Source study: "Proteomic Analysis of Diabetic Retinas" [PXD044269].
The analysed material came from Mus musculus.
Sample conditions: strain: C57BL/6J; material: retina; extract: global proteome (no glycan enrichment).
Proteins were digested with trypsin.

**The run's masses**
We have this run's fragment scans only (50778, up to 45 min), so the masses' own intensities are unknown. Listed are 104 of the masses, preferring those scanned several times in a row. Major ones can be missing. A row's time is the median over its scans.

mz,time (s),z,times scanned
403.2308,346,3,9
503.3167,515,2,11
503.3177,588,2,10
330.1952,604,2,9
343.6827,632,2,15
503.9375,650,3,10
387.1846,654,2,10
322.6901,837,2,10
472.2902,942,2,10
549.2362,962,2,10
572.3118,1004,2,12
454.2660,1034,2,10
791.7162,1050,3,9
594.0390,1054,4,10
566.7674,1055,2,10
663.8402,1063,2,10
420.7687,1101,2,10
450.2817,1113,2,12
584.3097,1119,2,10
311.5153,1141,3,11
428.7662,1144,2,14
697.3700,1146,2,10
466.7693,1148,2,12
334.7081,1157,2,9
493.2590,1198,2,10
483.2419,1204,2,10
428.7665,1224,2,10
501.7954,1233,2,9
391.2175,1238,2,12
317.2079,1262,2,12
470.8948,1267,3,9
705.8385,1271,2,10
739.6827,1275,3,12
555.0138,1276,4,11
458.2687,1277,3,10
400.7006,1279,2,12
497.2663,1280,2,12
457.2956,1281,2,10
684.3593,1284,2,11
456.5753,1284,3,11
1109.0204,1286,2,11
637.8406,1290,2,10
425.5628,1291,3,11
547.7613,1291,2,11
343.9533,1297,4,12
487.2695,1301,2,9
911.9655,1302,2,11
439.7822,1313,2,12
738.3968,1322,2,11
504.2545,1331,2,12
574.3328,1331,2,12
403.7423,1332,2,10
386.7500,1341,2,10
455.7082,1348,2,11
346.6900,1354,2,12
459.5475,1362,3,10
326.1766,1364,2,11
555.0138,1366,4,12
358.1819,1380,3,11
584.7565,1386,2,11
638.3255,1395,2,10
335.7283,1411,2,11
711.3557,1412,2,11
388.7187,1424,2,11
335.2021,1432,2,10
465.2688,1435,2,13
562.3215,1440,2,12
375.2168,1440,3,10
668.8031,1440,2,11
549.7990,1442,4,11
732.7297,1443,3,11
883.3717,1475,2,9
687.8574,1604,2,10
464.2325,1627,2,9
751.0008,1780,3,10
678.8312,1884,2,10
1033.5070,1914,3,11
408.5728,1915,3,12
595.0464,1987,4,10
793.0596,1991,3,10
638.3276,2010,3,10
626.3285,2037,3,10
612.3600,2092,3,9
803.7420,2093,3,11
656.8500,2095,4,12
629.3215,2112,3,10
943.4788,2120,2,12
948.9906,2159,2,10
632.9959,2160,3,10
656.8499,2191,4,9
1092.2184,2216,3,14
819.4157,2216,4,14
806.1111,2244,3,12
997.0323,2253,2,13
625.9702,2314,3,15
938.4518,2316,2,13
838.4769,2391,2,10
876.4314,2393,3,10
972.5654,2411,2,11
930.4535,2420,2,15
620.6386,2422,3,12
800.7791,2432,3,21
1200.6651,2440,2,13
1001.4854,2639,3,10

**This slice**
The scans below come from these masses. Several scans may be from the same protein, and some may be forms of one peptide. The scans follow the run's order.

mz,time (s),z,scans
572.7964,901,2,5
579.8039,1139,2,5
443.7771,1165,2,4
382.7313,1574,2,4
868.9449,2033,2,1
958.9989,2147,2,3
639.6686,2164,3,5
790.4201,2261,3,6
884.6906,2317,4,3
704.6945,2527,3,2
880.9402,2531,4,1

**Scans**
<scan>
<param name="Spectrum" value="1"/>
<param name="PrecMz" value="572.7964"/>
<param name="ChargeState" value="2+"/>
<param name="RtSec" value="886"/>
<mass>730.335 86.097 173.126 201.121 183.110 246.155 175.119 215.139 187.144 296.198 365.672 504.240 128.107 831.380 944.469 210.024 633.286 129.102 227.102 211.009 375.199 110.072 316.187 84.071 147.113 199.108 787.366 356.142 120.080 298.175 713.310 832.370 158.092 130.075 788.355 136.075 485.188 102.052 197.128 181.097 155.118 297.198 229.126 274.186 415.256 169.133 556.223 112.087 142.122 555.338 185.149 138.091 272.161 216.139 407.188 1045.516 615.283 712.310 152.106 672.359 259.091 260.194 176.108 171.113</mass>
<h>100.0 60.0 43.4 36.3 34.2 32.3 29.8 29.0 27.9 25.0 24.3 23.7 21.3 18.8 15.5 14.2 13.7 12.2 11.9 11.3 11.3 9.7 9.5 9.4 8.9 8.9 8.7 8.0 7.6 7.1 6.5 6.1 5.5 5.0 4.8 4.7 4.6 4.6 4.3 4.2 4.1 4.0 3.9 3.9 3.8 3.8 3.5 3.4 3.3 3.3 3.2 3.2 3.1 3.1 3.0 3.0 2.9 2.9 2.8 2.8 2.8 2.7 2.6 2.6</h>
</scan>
Fragment annotation: 86.097 [immonium L/I], 112.087 [immonium R-NH3], 158.092 [y1-NH3], 171.113 [TP-CO internal], 173.126 [a2], 175.119 [y1], 181.097 [TP-H2O internal], 183.110 [b2-H2O], 187.144 [TL-CO internal], 197.128 [TL-H2O internal], 199.108 [TP internal], 201.121 [b2], 215.139 [TL internal], 227.102 [PE internal], 229.126 [y2-NH3], 246.155 [y2], 259.091 [EE internal], 296.198 [b3-H2O], 298.175 [TLT-H2O internal], 316.187 [TLT internal], 356.142 [PEE internal], 365.672 [y6 2+], 375.199 [y3], 407.188 [y7-H2O 2+], 415.256 [b4], 485.188 [PEEE internal], 504.240 [y4], 556.223 [PEEEA internal], 633.286 [y5], 713.310 [y6-NH3], 730.335 [y6], 831.380 [y7], 944.469 [y8], 1045.516 [y9]
What it could be: {"VTLTPEEEAR": "near certain"}
Source protein: L-lactate dehydrogenase A chain (Ldha, P06151)

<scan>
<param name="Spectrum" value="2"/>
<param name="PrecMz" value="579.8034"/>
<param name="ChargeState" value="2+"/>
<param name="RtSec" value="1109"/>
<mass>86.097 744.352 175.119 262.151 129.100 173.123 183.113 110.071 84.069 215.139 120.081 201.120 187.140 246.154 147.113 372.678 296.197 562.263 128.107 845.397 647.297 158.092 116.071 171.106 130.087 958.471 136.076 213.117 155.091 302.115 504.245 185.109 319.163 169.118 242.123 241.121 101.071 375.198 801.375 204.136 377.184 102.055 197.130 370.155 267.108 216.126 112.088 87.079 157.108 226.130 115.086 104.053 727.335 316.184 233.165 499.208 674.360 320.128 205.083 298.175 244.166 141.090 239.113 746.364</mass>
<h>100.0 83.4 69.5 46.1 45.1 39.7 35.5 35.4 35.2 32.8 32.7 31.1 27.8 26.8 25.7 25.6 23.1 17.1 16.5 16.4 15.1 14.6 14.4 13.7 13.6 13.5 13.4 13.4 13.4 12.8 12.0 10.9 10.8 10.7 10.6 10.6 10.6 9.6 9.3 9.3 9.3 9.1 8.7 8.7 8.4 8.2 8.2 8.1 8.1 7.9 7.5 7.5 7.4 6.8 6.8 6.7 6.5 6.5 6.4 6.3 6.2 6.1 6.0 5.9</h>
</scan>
Against scan 1, this peptide measures about 14.01 Da heavier. The peaks in common include that scan's b2, y1, y2, y3 and y4. Shifted by that mass, divided by the ion's charge: scan 1's y5 to 647.297, y6 to 744.352, y6 2+ to 372.678, y7 to 845.397, y8 to 958.471.
Fragment annotation: 86.097 [immonium L/I], 102.055 [immonium E], 112.088 [immonium R-NH3], 157.108 [y1-H2O], 158.092 [y1-NH3], 175.119 [y1], 183.113 [b2-H2O], 197.130 [TL-H2O internal], 201.120 [b2], 215.139 [TL internal], 246.154 [y2], 296.197 [b3-H2O], 298.175 [TLT-H2O internal], 316.184 [TLT internal], 372.678 [y6 2+], 375.198 [y3], 504.245 [y4], 647.297 [y5], 744.352 [y6], 845.397 [y7], 958.471 [y8]
What it could be: {"VTLTPE(+14.02)EEAR": "likely", "VTLTPEE(+14.02)EAR": "long shot"}
The site of the modification is ambiguous.
Source protein: L-lactate dehydrogenase A chain (Ldha, P06151)

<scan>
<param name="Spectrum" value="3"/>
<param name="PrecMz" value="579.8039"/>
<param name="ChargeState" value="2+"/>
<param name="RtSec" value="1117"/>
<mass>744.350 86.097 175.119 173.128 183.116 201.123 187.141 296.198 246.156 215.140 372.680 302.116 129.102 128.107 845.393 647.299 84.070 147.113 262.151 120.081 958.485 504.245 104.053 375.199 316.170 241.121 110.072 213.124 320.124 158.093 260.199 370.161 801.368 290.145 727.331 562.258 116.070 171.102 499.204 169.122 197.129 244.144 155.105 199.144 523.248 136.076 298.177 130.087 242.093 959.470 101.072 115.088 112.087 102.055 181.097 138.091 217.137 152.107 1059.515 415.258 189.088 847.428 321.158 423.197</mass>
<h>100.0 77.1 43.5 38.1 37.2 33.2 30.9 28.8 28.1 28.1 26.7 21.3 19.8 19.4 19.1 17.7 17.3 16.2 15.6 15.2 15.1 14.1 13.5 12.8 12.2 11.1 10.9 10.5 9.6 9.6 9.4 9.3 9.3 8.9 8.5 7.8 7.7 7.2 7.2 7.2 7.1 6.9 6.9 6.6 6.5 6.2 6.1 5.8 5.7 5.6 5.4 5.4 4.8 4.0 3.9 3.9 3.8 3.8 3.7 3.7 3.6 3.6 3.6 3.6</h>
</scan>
Relative to scan 1, this peptide measures about 14.02 Da heavier. Shared peaks include scan 1's b2, b4, y1, y2, y3 and y4. Moved by the same mass, divided by the ion's charge: scan 1's y5 to 647.299, y6 to 744.350, y6 2+ to 372.680, y7 to 845.393, y8 to 958.485.
Fragment annotation: 86.097 [immonium L/I], 102.055 [immonium E], 112.087 [immonium R-NH3], 158.093 [y1-NH3], 173.128 [a2], 175.119 [y1], 183.116 [b2-H2O], 197.129 [TL-H2O internal], 201.123 [b2], 215.140 [TL internal], 246.156 [y2], 296.198 [b3-H2O], 370.161 [PE(+14.02)E internal], 372.680 [y6 2+], 375.199 [y3], 415.258 [b4], 423.197 [y7 2+], 499.204 [PE(+14.02)EE internal], 504.245 [y4], 647.299 [y5], 727.331 [y6-NH3], 744.350 [y6], 845.393 [y7], 958.485 [y8]
What it could be: {"VTLTPE(+14.02)EEAR": "very likely"}
Source protein: L-lactate dehydrogenase A chain (Ldha, P06151)

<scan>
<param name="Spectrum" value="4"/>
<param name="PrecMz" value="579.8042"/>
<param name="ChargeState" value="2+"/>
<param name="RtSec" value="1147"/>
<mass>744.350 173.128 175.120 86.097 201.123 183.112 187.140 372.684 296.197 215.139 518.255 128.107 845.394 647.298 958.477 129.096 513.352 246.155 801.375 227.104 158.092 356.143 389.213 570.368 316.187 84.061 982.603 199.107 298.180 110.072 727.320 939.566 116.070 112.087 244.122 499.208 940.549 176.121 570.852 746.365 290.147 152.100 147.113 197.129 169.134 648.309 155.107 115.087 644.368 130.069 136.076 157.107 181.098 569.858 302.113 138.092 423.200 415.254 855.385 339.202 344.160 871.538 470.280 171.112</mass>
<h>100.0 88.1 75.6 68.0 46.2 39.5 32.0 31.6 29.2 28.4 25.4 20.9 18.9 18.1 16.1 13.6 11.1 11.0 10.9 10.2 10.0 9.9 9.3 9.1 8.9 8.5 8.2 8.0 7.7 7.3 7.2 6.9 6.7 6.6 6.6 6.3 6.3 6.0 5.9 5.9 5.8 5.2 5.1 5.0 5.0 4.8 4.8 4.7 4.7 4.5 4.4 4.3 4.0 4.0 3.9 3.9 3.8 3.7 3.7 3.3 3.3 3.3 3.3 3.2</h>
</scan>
Same precursor as scan 3. A modification may sit on another residue here, which would move the fragments between the two sites. Recurring here: scan 3's b4, y1, y2, y5, y6, y7, y7 2+ and y8.
Fragment annotation: 86.097 [immonium L/I], 112.087 [immonium R-NH3], 157.107 [y1-H2O], 158.092 [y1-NH3], 171.112 [TP-CO internal], 173.128 [a2], 175.120 [y1], 176.121 [y1 M+1], 181.098 [TP-H2O internal], 183.112 [b2-H2O], 197.129 [TL-H2O internal], 199.107 [TP internal], 201.123 [b2], 215.139 [TL internal], 227.104 [PE internal], 246.155 [y2], 296.197 [b3-H2O], 316.187 [TLT internal], 356.143 [PEE internal], 389.213 [y3], 415.254 [b4], 423.200 [y7 2+], 518.255 [y4], 647.298 [y5], 727.320 [y6-NH3], 744.350 [y6], 845.394 [y7], 958.477 [y8]
What it could be: {"VTLTPEEE(+14.02)AR": "very likely"}
Source protein: L-lactate dehydrogenase A chain (Ldha, P06151)

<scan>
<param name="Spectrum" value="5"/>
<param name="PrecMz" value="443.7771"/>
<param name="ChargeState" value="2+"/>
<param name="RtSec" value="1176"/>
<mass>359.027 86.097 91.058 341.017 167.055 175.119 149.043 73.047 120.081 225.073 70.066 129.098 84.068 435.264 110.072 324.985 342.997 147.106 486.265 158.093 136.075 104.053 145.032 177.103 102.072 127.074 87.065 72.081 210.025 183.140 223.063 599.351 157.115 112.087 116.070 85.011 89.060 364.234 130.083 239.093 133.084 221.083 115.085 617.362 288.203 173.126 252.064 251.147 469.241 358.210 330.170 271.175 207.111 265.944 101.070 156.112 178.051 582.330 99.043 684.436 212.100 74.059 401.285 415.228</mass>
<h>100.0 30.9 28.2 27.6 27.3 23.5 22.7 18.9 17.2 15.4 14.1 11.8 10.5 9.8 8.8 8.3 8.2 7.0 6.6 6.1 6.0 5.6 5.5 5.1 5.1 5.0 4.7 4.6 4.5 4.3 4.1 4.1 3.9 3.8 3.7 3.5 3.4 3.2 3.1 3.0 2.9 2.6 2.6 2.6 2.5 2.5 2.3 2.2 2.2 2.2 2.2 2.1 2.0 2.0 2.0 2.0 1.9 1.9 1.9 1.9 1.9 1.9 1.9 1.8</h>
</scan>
Fragment annotation: 86.097 [immonium L/I], 112.087 [immonium R-NH3], 158.093 [y1-NH3], 175.119 [y1], 271.175 [y2-NH3], 288.203 [y2], 401.285 [y3], 435.264 [precursor-NH3 2+], 469.241 [b4-NH3], 486.265 [b4], 582.330 [b5-NH3], 599.351 [b5], 617.362 [y5]
What it could be: {"RLSELLR": "toss-up"}
Source protein: Heat shock protein HSP 90-beta (Hsp90ab1, P11499) (or a close relative), if the peptide is right

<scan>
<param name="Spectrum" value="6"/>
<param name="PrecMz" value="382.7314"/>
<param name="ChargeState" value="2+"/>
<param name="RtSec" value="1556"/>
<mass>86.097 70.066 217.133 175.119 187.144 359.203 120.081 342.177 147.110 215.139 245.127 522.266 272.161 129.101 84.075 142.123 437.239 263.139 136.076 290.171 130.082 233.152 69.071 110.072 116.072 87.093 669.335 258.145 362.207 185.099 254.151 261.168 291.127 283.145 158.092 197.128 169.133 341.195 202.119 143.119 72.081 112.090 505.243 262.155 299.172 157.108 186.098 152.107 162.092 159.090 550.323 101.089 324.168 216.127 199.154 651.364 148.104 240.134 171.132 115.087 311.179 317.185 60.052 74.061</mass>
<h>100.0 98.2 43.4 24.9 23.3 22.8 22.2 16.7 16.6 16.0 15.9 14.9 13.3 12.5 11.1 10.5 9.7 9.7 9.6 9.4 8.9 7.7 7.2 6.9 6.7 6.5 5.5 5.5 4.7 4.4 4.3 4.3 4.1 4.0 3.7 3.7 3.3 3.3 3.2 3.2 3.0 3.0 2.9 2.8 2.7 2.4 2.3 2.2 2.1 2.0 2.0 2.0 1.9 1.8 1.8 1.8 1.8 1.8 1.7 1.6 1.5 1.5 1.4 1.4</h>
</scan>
Fragment annotation: no ion series assigned
What it could be: unknown

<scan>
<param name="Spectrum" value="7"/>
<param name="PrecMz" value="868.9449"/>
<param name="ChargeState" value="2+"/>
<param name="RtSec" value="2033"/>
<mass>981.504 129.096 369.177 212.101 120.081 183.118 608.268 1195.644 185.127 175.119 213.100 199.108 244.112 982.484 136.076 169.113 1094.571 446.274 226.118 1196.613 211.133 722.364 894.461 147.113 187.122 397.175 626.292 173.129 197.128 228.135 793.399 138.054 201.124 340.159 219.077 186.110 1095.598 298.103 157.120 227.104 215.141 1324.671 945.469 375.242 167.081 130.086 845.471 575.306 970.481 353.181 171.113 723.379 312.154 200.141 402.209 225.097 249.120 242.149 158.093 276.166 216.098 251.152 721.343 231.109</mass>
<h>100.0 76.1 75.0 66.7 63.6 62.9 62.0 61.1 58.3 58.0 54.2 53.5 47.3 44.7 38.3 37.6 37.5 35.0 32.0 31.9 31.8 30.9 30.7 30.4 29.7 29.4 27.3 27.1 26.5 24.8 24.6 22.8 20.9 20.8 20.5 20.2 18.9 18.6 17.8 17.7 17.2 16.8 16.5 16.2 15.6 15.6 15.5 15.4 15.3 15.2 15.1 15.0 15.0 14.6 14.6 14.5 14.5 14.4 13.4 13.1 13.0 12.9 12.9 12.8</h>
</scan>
Fragment annotation: 120.081 [immonium F], 158.093 [y1-NH3], 175.119 [y1], 276.166 [y2], 298.103 [b3-NH3], 375.242 [y3], 397.175 [b4-NH3], 446.274 [y4], 575.306 [y5], 894.461 [y8], 981.504 [y9], 1094.571 [y10], 1195.644 [y11]
What it could be: {"QADVQTLSTAFEAVTR": "near certain"}
Source protein: Membrane-associated phosphatidylinositol transfer protein 1 (Pitpnm1, O35954)

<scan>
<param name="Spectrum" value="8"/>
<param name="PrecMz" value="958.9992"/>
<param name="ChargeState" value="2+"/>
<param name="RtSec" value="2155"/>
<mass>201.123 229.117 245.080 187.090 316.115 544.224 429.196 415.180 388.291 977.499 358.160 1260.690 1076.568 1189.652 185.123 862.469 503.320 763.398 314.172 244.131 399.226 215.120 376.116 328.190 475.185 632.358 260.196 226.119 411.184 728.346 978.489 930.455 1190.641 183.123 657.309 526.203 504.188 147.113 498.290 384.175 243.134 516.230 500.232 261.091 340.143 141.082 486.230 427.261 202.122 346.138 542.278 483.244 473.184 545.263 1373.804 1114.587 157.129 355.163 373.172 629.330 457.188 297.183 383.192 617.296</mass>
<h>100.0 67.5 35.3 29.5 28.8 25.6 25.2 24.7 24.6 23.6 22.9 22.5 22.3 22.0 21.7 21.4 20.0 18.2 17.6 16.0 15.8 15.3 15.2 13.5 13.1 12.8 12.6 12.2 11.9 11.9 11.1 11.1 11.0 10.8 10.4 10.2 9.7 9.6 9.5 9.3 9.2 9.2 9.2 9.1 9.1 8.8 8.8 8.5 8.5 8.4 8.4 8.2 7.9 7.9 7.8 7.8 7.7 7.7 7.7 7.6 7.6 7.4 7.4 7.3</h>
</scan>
Fragment annotation: 147.113 [y1], 201.123 [a2], 229.117 [b2], 243.134 [EL internal], 244.131 [DK internal], 260.196 [y2], 261.091 [ME internal], 314.172 [ELA internal], 316.115 [ADE internal], 355.163 [EDK-H2O internal], 358.160 [DEL internal], 373.172 [EDK internal], 376.116 [MED internal], 388.291 [y3], 399.226 [ALVD internal], 415.180 [b4], 429.196 [LADE internal], 475.185 [DVME internal], 503.320 [y4], 516.230 [a5], 544.224 [b5], 632.358 [y5], 657.309 [b6], 728.346 [b7], 763.398 [y6], 862.469 [y7], 977.499 [y8], 1076.568 [y9], 1189.652 [y10], 1260.690 [y11]
What it could be: {"DLADELALVDVMEDKLK": "near certain"}
Source protein: L-lactate dehydrogenase A chain (Ldha, P06151)

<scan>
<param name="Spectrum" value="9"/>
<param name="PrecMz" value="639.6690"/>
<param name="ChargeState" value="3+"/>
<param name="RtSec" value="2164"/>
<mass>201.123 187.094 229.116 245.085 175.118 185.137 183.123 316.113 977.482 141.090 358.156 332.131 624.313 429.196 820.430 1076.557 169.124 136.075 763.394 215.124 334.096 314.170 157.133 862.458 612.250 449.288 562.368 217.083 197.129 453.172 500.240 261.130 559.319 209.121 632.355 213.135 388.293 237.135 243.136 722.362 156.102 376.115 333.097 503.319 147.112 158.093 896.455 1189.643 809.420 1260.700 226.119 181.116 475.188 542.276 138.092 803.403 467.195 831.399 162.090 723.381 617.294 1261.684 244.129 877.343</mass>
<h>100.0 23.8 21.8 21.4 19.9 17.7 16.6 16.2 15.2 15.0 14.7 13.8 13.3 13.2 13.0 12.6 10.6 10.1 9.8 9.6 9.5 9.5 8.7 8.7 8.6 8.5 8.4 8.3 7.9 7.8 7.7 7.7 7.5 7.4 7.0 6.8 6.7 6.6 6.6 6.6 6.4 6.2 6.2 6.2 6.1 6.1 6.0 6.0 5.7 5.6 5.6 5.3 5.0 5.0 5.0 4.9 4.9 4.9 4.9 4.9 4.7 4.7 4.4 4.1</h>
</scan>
The same neutral mass as scan 8, at another charge and at about the same time. Shared peaks include scan 8's y4, y5, y6, y7, y8, y9, y10 and y11.
Fragment annotation: 147.112 [y1], 201.123 [a2], 229.116 [b2], 314.170 [ELA internal], 316.113 [ADE internal], 358.156 [DEL internal], 376.115 [MED internal], 388.293 [y3], 429.196 [LADE internal], 503.319 [y4], 632.355 [y5], 763.394 [y6], 809.420 [y14 2+], 862.458 [y7], 977.482 [y8], 1076.557 [y9], 1189.643 [y10], 1260.700 [y11]
What it could be: {"DLADELALVDVMEDKLK": "near certain"}
Source protein: L-lactate dehydrogenase A chain (Ldha, P06151)

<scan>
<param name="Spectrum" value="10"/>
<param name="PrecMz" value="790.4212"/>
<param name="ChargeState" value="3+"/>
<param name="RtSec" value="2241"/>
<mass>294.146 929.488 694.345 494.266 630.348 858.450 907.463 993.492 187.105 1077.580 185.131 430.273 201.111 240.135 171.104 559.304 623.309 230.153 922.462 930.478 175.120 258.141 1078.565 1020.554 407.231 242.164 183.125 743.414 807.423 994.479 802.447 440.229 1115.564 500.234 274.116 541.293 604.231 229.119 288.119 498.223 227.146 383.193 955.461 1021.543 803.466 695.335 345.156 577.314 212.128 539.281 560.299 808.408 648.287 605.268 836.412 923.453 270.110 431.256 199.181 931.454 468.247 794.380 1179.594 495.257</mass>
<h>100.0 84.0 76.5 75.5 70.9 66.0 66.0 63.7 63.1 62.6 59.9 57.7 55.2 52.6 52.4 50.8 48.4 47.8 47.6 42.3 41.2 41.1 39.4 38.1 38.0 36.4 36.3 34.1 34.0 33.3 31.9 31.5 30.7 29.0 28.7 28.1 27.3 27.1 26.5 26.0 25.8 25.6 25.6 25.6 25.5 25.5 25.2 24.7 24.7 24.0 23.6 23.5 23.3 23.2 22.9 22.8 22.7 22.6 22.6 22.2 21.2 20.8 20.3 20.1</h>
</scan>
Fragment annotation: 270.110 [AES-H2O internal], 288.119 [AES internal], 294.146 [y2], 345.156 [SWA internal], 407.231 [y3], 494.266 [y4], 539.281 [b10 2+], 623.309 [y5], 630.348 [b12-H2O 2+], 694.345 [y6], 807.423 [y7], 907.463 [b8], 922.462 [y8], 929.488 [b18-H2O 2+], 993.492 [y9], 1020.554 [b9], 1077.580 [b10], 1179.594 [y11]
What it could be: {"LKGYTSWAIGLSVADLAESIM(+15.99)K": "near certain"}
Source protein: L-lactate dehydrogenase A chain (Ldha, P06151)

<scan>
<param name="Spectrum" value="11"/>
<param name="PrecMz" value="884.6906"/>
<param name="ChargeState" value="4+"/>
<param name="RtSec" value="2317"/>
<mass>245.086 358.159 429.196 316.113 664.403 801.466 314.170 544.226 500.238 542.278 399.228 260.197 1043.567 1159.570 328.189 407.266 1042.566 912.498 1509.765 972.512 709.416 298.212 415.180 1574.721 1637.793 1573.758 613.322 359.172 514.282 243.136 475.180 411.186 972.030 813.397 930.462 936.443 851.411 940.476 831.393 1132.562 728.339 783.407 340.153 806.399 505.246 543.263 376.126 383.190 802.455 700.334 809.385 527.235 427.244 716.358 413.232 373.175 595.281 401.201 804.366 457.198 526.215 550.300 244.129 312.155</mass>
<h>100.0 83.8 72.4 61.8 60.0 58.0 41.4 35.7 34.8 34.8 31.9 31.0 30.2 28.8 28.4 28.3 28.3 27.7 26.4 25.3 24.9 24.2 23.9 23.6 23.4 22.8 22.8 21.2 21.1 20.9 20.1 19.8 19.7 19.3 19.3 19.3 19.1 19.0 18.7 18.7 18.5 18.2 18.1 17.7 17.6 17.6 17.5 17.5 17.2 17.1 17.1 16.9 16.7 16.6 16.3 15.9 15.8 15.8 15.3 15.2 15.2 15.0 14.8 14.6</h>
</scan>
Relative to scan 8, the neutral mass is about 1618.75 Da heavier. The peaks in common include that scan's b4, b5, b7 and y2.
Fragment annotation: 260.197 [y2], 407.266 [y3], 415.180 [b4], 526.215 [b5-H2O], 544.226 [b5], 664.403 [y6], 728.339 [b7], 801.466 [y7], 912.498 [y8-NH3], 1637.793 [y14]
What it could be: {"DLADELALVDVMEDKLKGEM(+15.99)M(+15.99)DLQHGSLFLK": "toss-up", "DLADELALVDVM(+15.99)EDKLKGEMM(+15.99)DLQHGSLFLK": "long shot", "DLADELALVDVM(+15.99)EDKLKGEM(+15.99)MDLQHGSLFLK": "long shot"}
The site of the modification is ambiguous.
Source protein: L-lactate dehydrogenase A chain (Ldha, P06151)

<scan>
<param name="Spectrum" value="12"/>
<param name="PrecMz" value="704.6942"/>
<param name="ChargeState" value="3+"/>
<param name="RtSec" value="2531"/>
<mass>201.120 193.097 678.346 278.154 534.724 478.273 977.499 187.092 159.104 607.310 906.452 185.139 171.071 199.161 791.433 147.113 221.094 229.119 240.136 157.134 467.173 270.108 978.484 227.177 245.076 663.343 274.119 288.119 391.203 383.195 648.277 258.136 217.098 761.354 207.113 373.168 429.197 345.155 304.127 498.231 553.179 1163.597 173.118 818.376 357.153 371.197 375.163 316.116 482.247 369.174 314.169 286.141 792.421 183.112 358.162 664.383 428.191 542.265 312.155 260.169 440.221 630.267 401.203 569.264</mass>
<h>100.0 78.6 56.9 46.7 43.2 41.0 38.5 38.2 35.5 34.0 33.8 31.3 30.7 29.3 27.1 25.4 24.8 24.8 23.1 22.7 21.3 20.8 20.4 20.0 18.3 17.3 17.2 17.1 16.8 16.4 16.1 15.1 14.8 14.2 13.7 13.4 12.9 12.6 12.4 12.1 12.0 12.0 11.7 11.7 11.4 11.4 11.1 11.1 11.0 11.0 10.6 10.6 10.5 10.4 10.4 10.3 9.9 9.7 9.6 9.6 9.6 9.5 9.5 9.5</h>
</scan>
Fragment annotation: 147.113 [y1], 193.097 [a2], 221.094 [b2], 270.108 [AES-H2O internal], 278.154 [y2], 286.141 [VAD internal], 288.119 [AES internal], 304.127 [b3-H2O], 314.169 [LAE internal], 345.155 [SWA internal], 401.203 [LAES internal], 429.197 [DLAE internal], 478.273 [y4], 607.310 [y5], 648.277 [b6-H2O], 678.346 [y6], 761.354 [b7-H2O], 791.433 [y7], 818.376 [b8-H2O], 906.452 [y8], 977.499 [y9], 1163.597 [y11]
What it could be: {"GYTSWAIGLSVADLAESIMK": "near certain"}
Source protein: L-lactate dehydrogenase A chain (Ldha, P06151)

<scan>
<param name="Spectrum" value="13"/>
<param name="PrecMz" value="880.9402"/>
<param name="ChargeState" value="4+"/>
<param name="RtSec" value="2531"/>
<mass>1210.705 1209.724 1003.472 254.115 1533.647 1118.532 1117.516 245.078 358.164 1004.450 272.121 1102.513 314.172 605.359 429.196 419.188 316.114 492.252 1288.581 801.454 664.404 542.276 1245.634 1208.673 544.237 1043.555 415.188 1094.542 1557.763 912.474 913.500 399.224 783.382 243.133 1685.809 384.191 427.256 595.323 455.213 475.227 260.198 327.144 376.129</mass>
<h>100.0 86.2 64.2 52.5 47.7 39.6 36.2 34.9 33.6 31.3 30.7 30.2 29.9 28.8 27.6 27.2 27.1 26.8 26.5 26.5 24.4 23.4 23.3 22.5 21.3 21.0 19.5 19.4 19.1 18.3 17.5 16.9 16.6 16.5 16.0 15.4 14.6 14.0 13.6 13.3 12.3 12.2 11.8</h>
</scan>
Fragment annotation: 260.198 [y2], 415.188 [b4], 664.404 [y6], 801.454 [y7], 1557.763 [y14-CH4SO]
What it could be: {"DLADELALVDVMEDKLKGEM(+15.99)MDLQHGSLFLK at M+1": "toss-up", "DLADELALVDVMEDKLKGEMM(+15.99)DLQ(+0.98)HGSLFLK": "long shot"}
Source protein: L-lactate dehydrogenase A chain (Ldha, P06151), if the peptide is right

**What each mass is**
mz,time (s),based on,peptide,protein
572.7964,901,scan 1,VTLTPEEEAR,Ldha
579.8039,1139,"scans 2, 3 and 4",VTLTPEEE(+14.02)AR,Ldha
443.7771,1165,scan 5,RLSELLR (uncertain),"Hsp90ab1 (or a close relative), if the peptide is right"
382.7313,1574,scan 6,no label,-
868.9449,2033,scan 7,QADVQTLSTAFEAVTR,Pitpnm1
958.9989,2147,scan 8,DLADELALVDVMEDKLK,Ldha
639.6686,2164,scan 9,DLADELALVDVMEDKLK,Ldha
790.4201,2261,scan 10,LKGYTSWAIGLSVADLAESIM(+15.99)K,Ldha
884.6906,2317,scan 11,DLADELALVDVMEDKLKGEM(+15.99)M(+15.99)DLQHGSLFLK (site uncertain),Ldha
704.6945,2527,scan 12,GYTSWAIGLSVADLAESIMK,Ldha
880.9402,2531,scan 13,DLADELALVDVMEDKLKGEM(+15.99)MDLQHGSLFLK at M+1 (only a guess),"Ldha, if the peptide is right"

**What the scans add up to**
- Scans 1, 2, 3, 4, 8, 9, 10, 11 and 12: 5 peptides of L-lactate dehydrogenase A chain (Ldha, P06151). These scans cover residues 43-73, 244-265 and 306-315 of its 332 residues. Scan 13 may belong here too.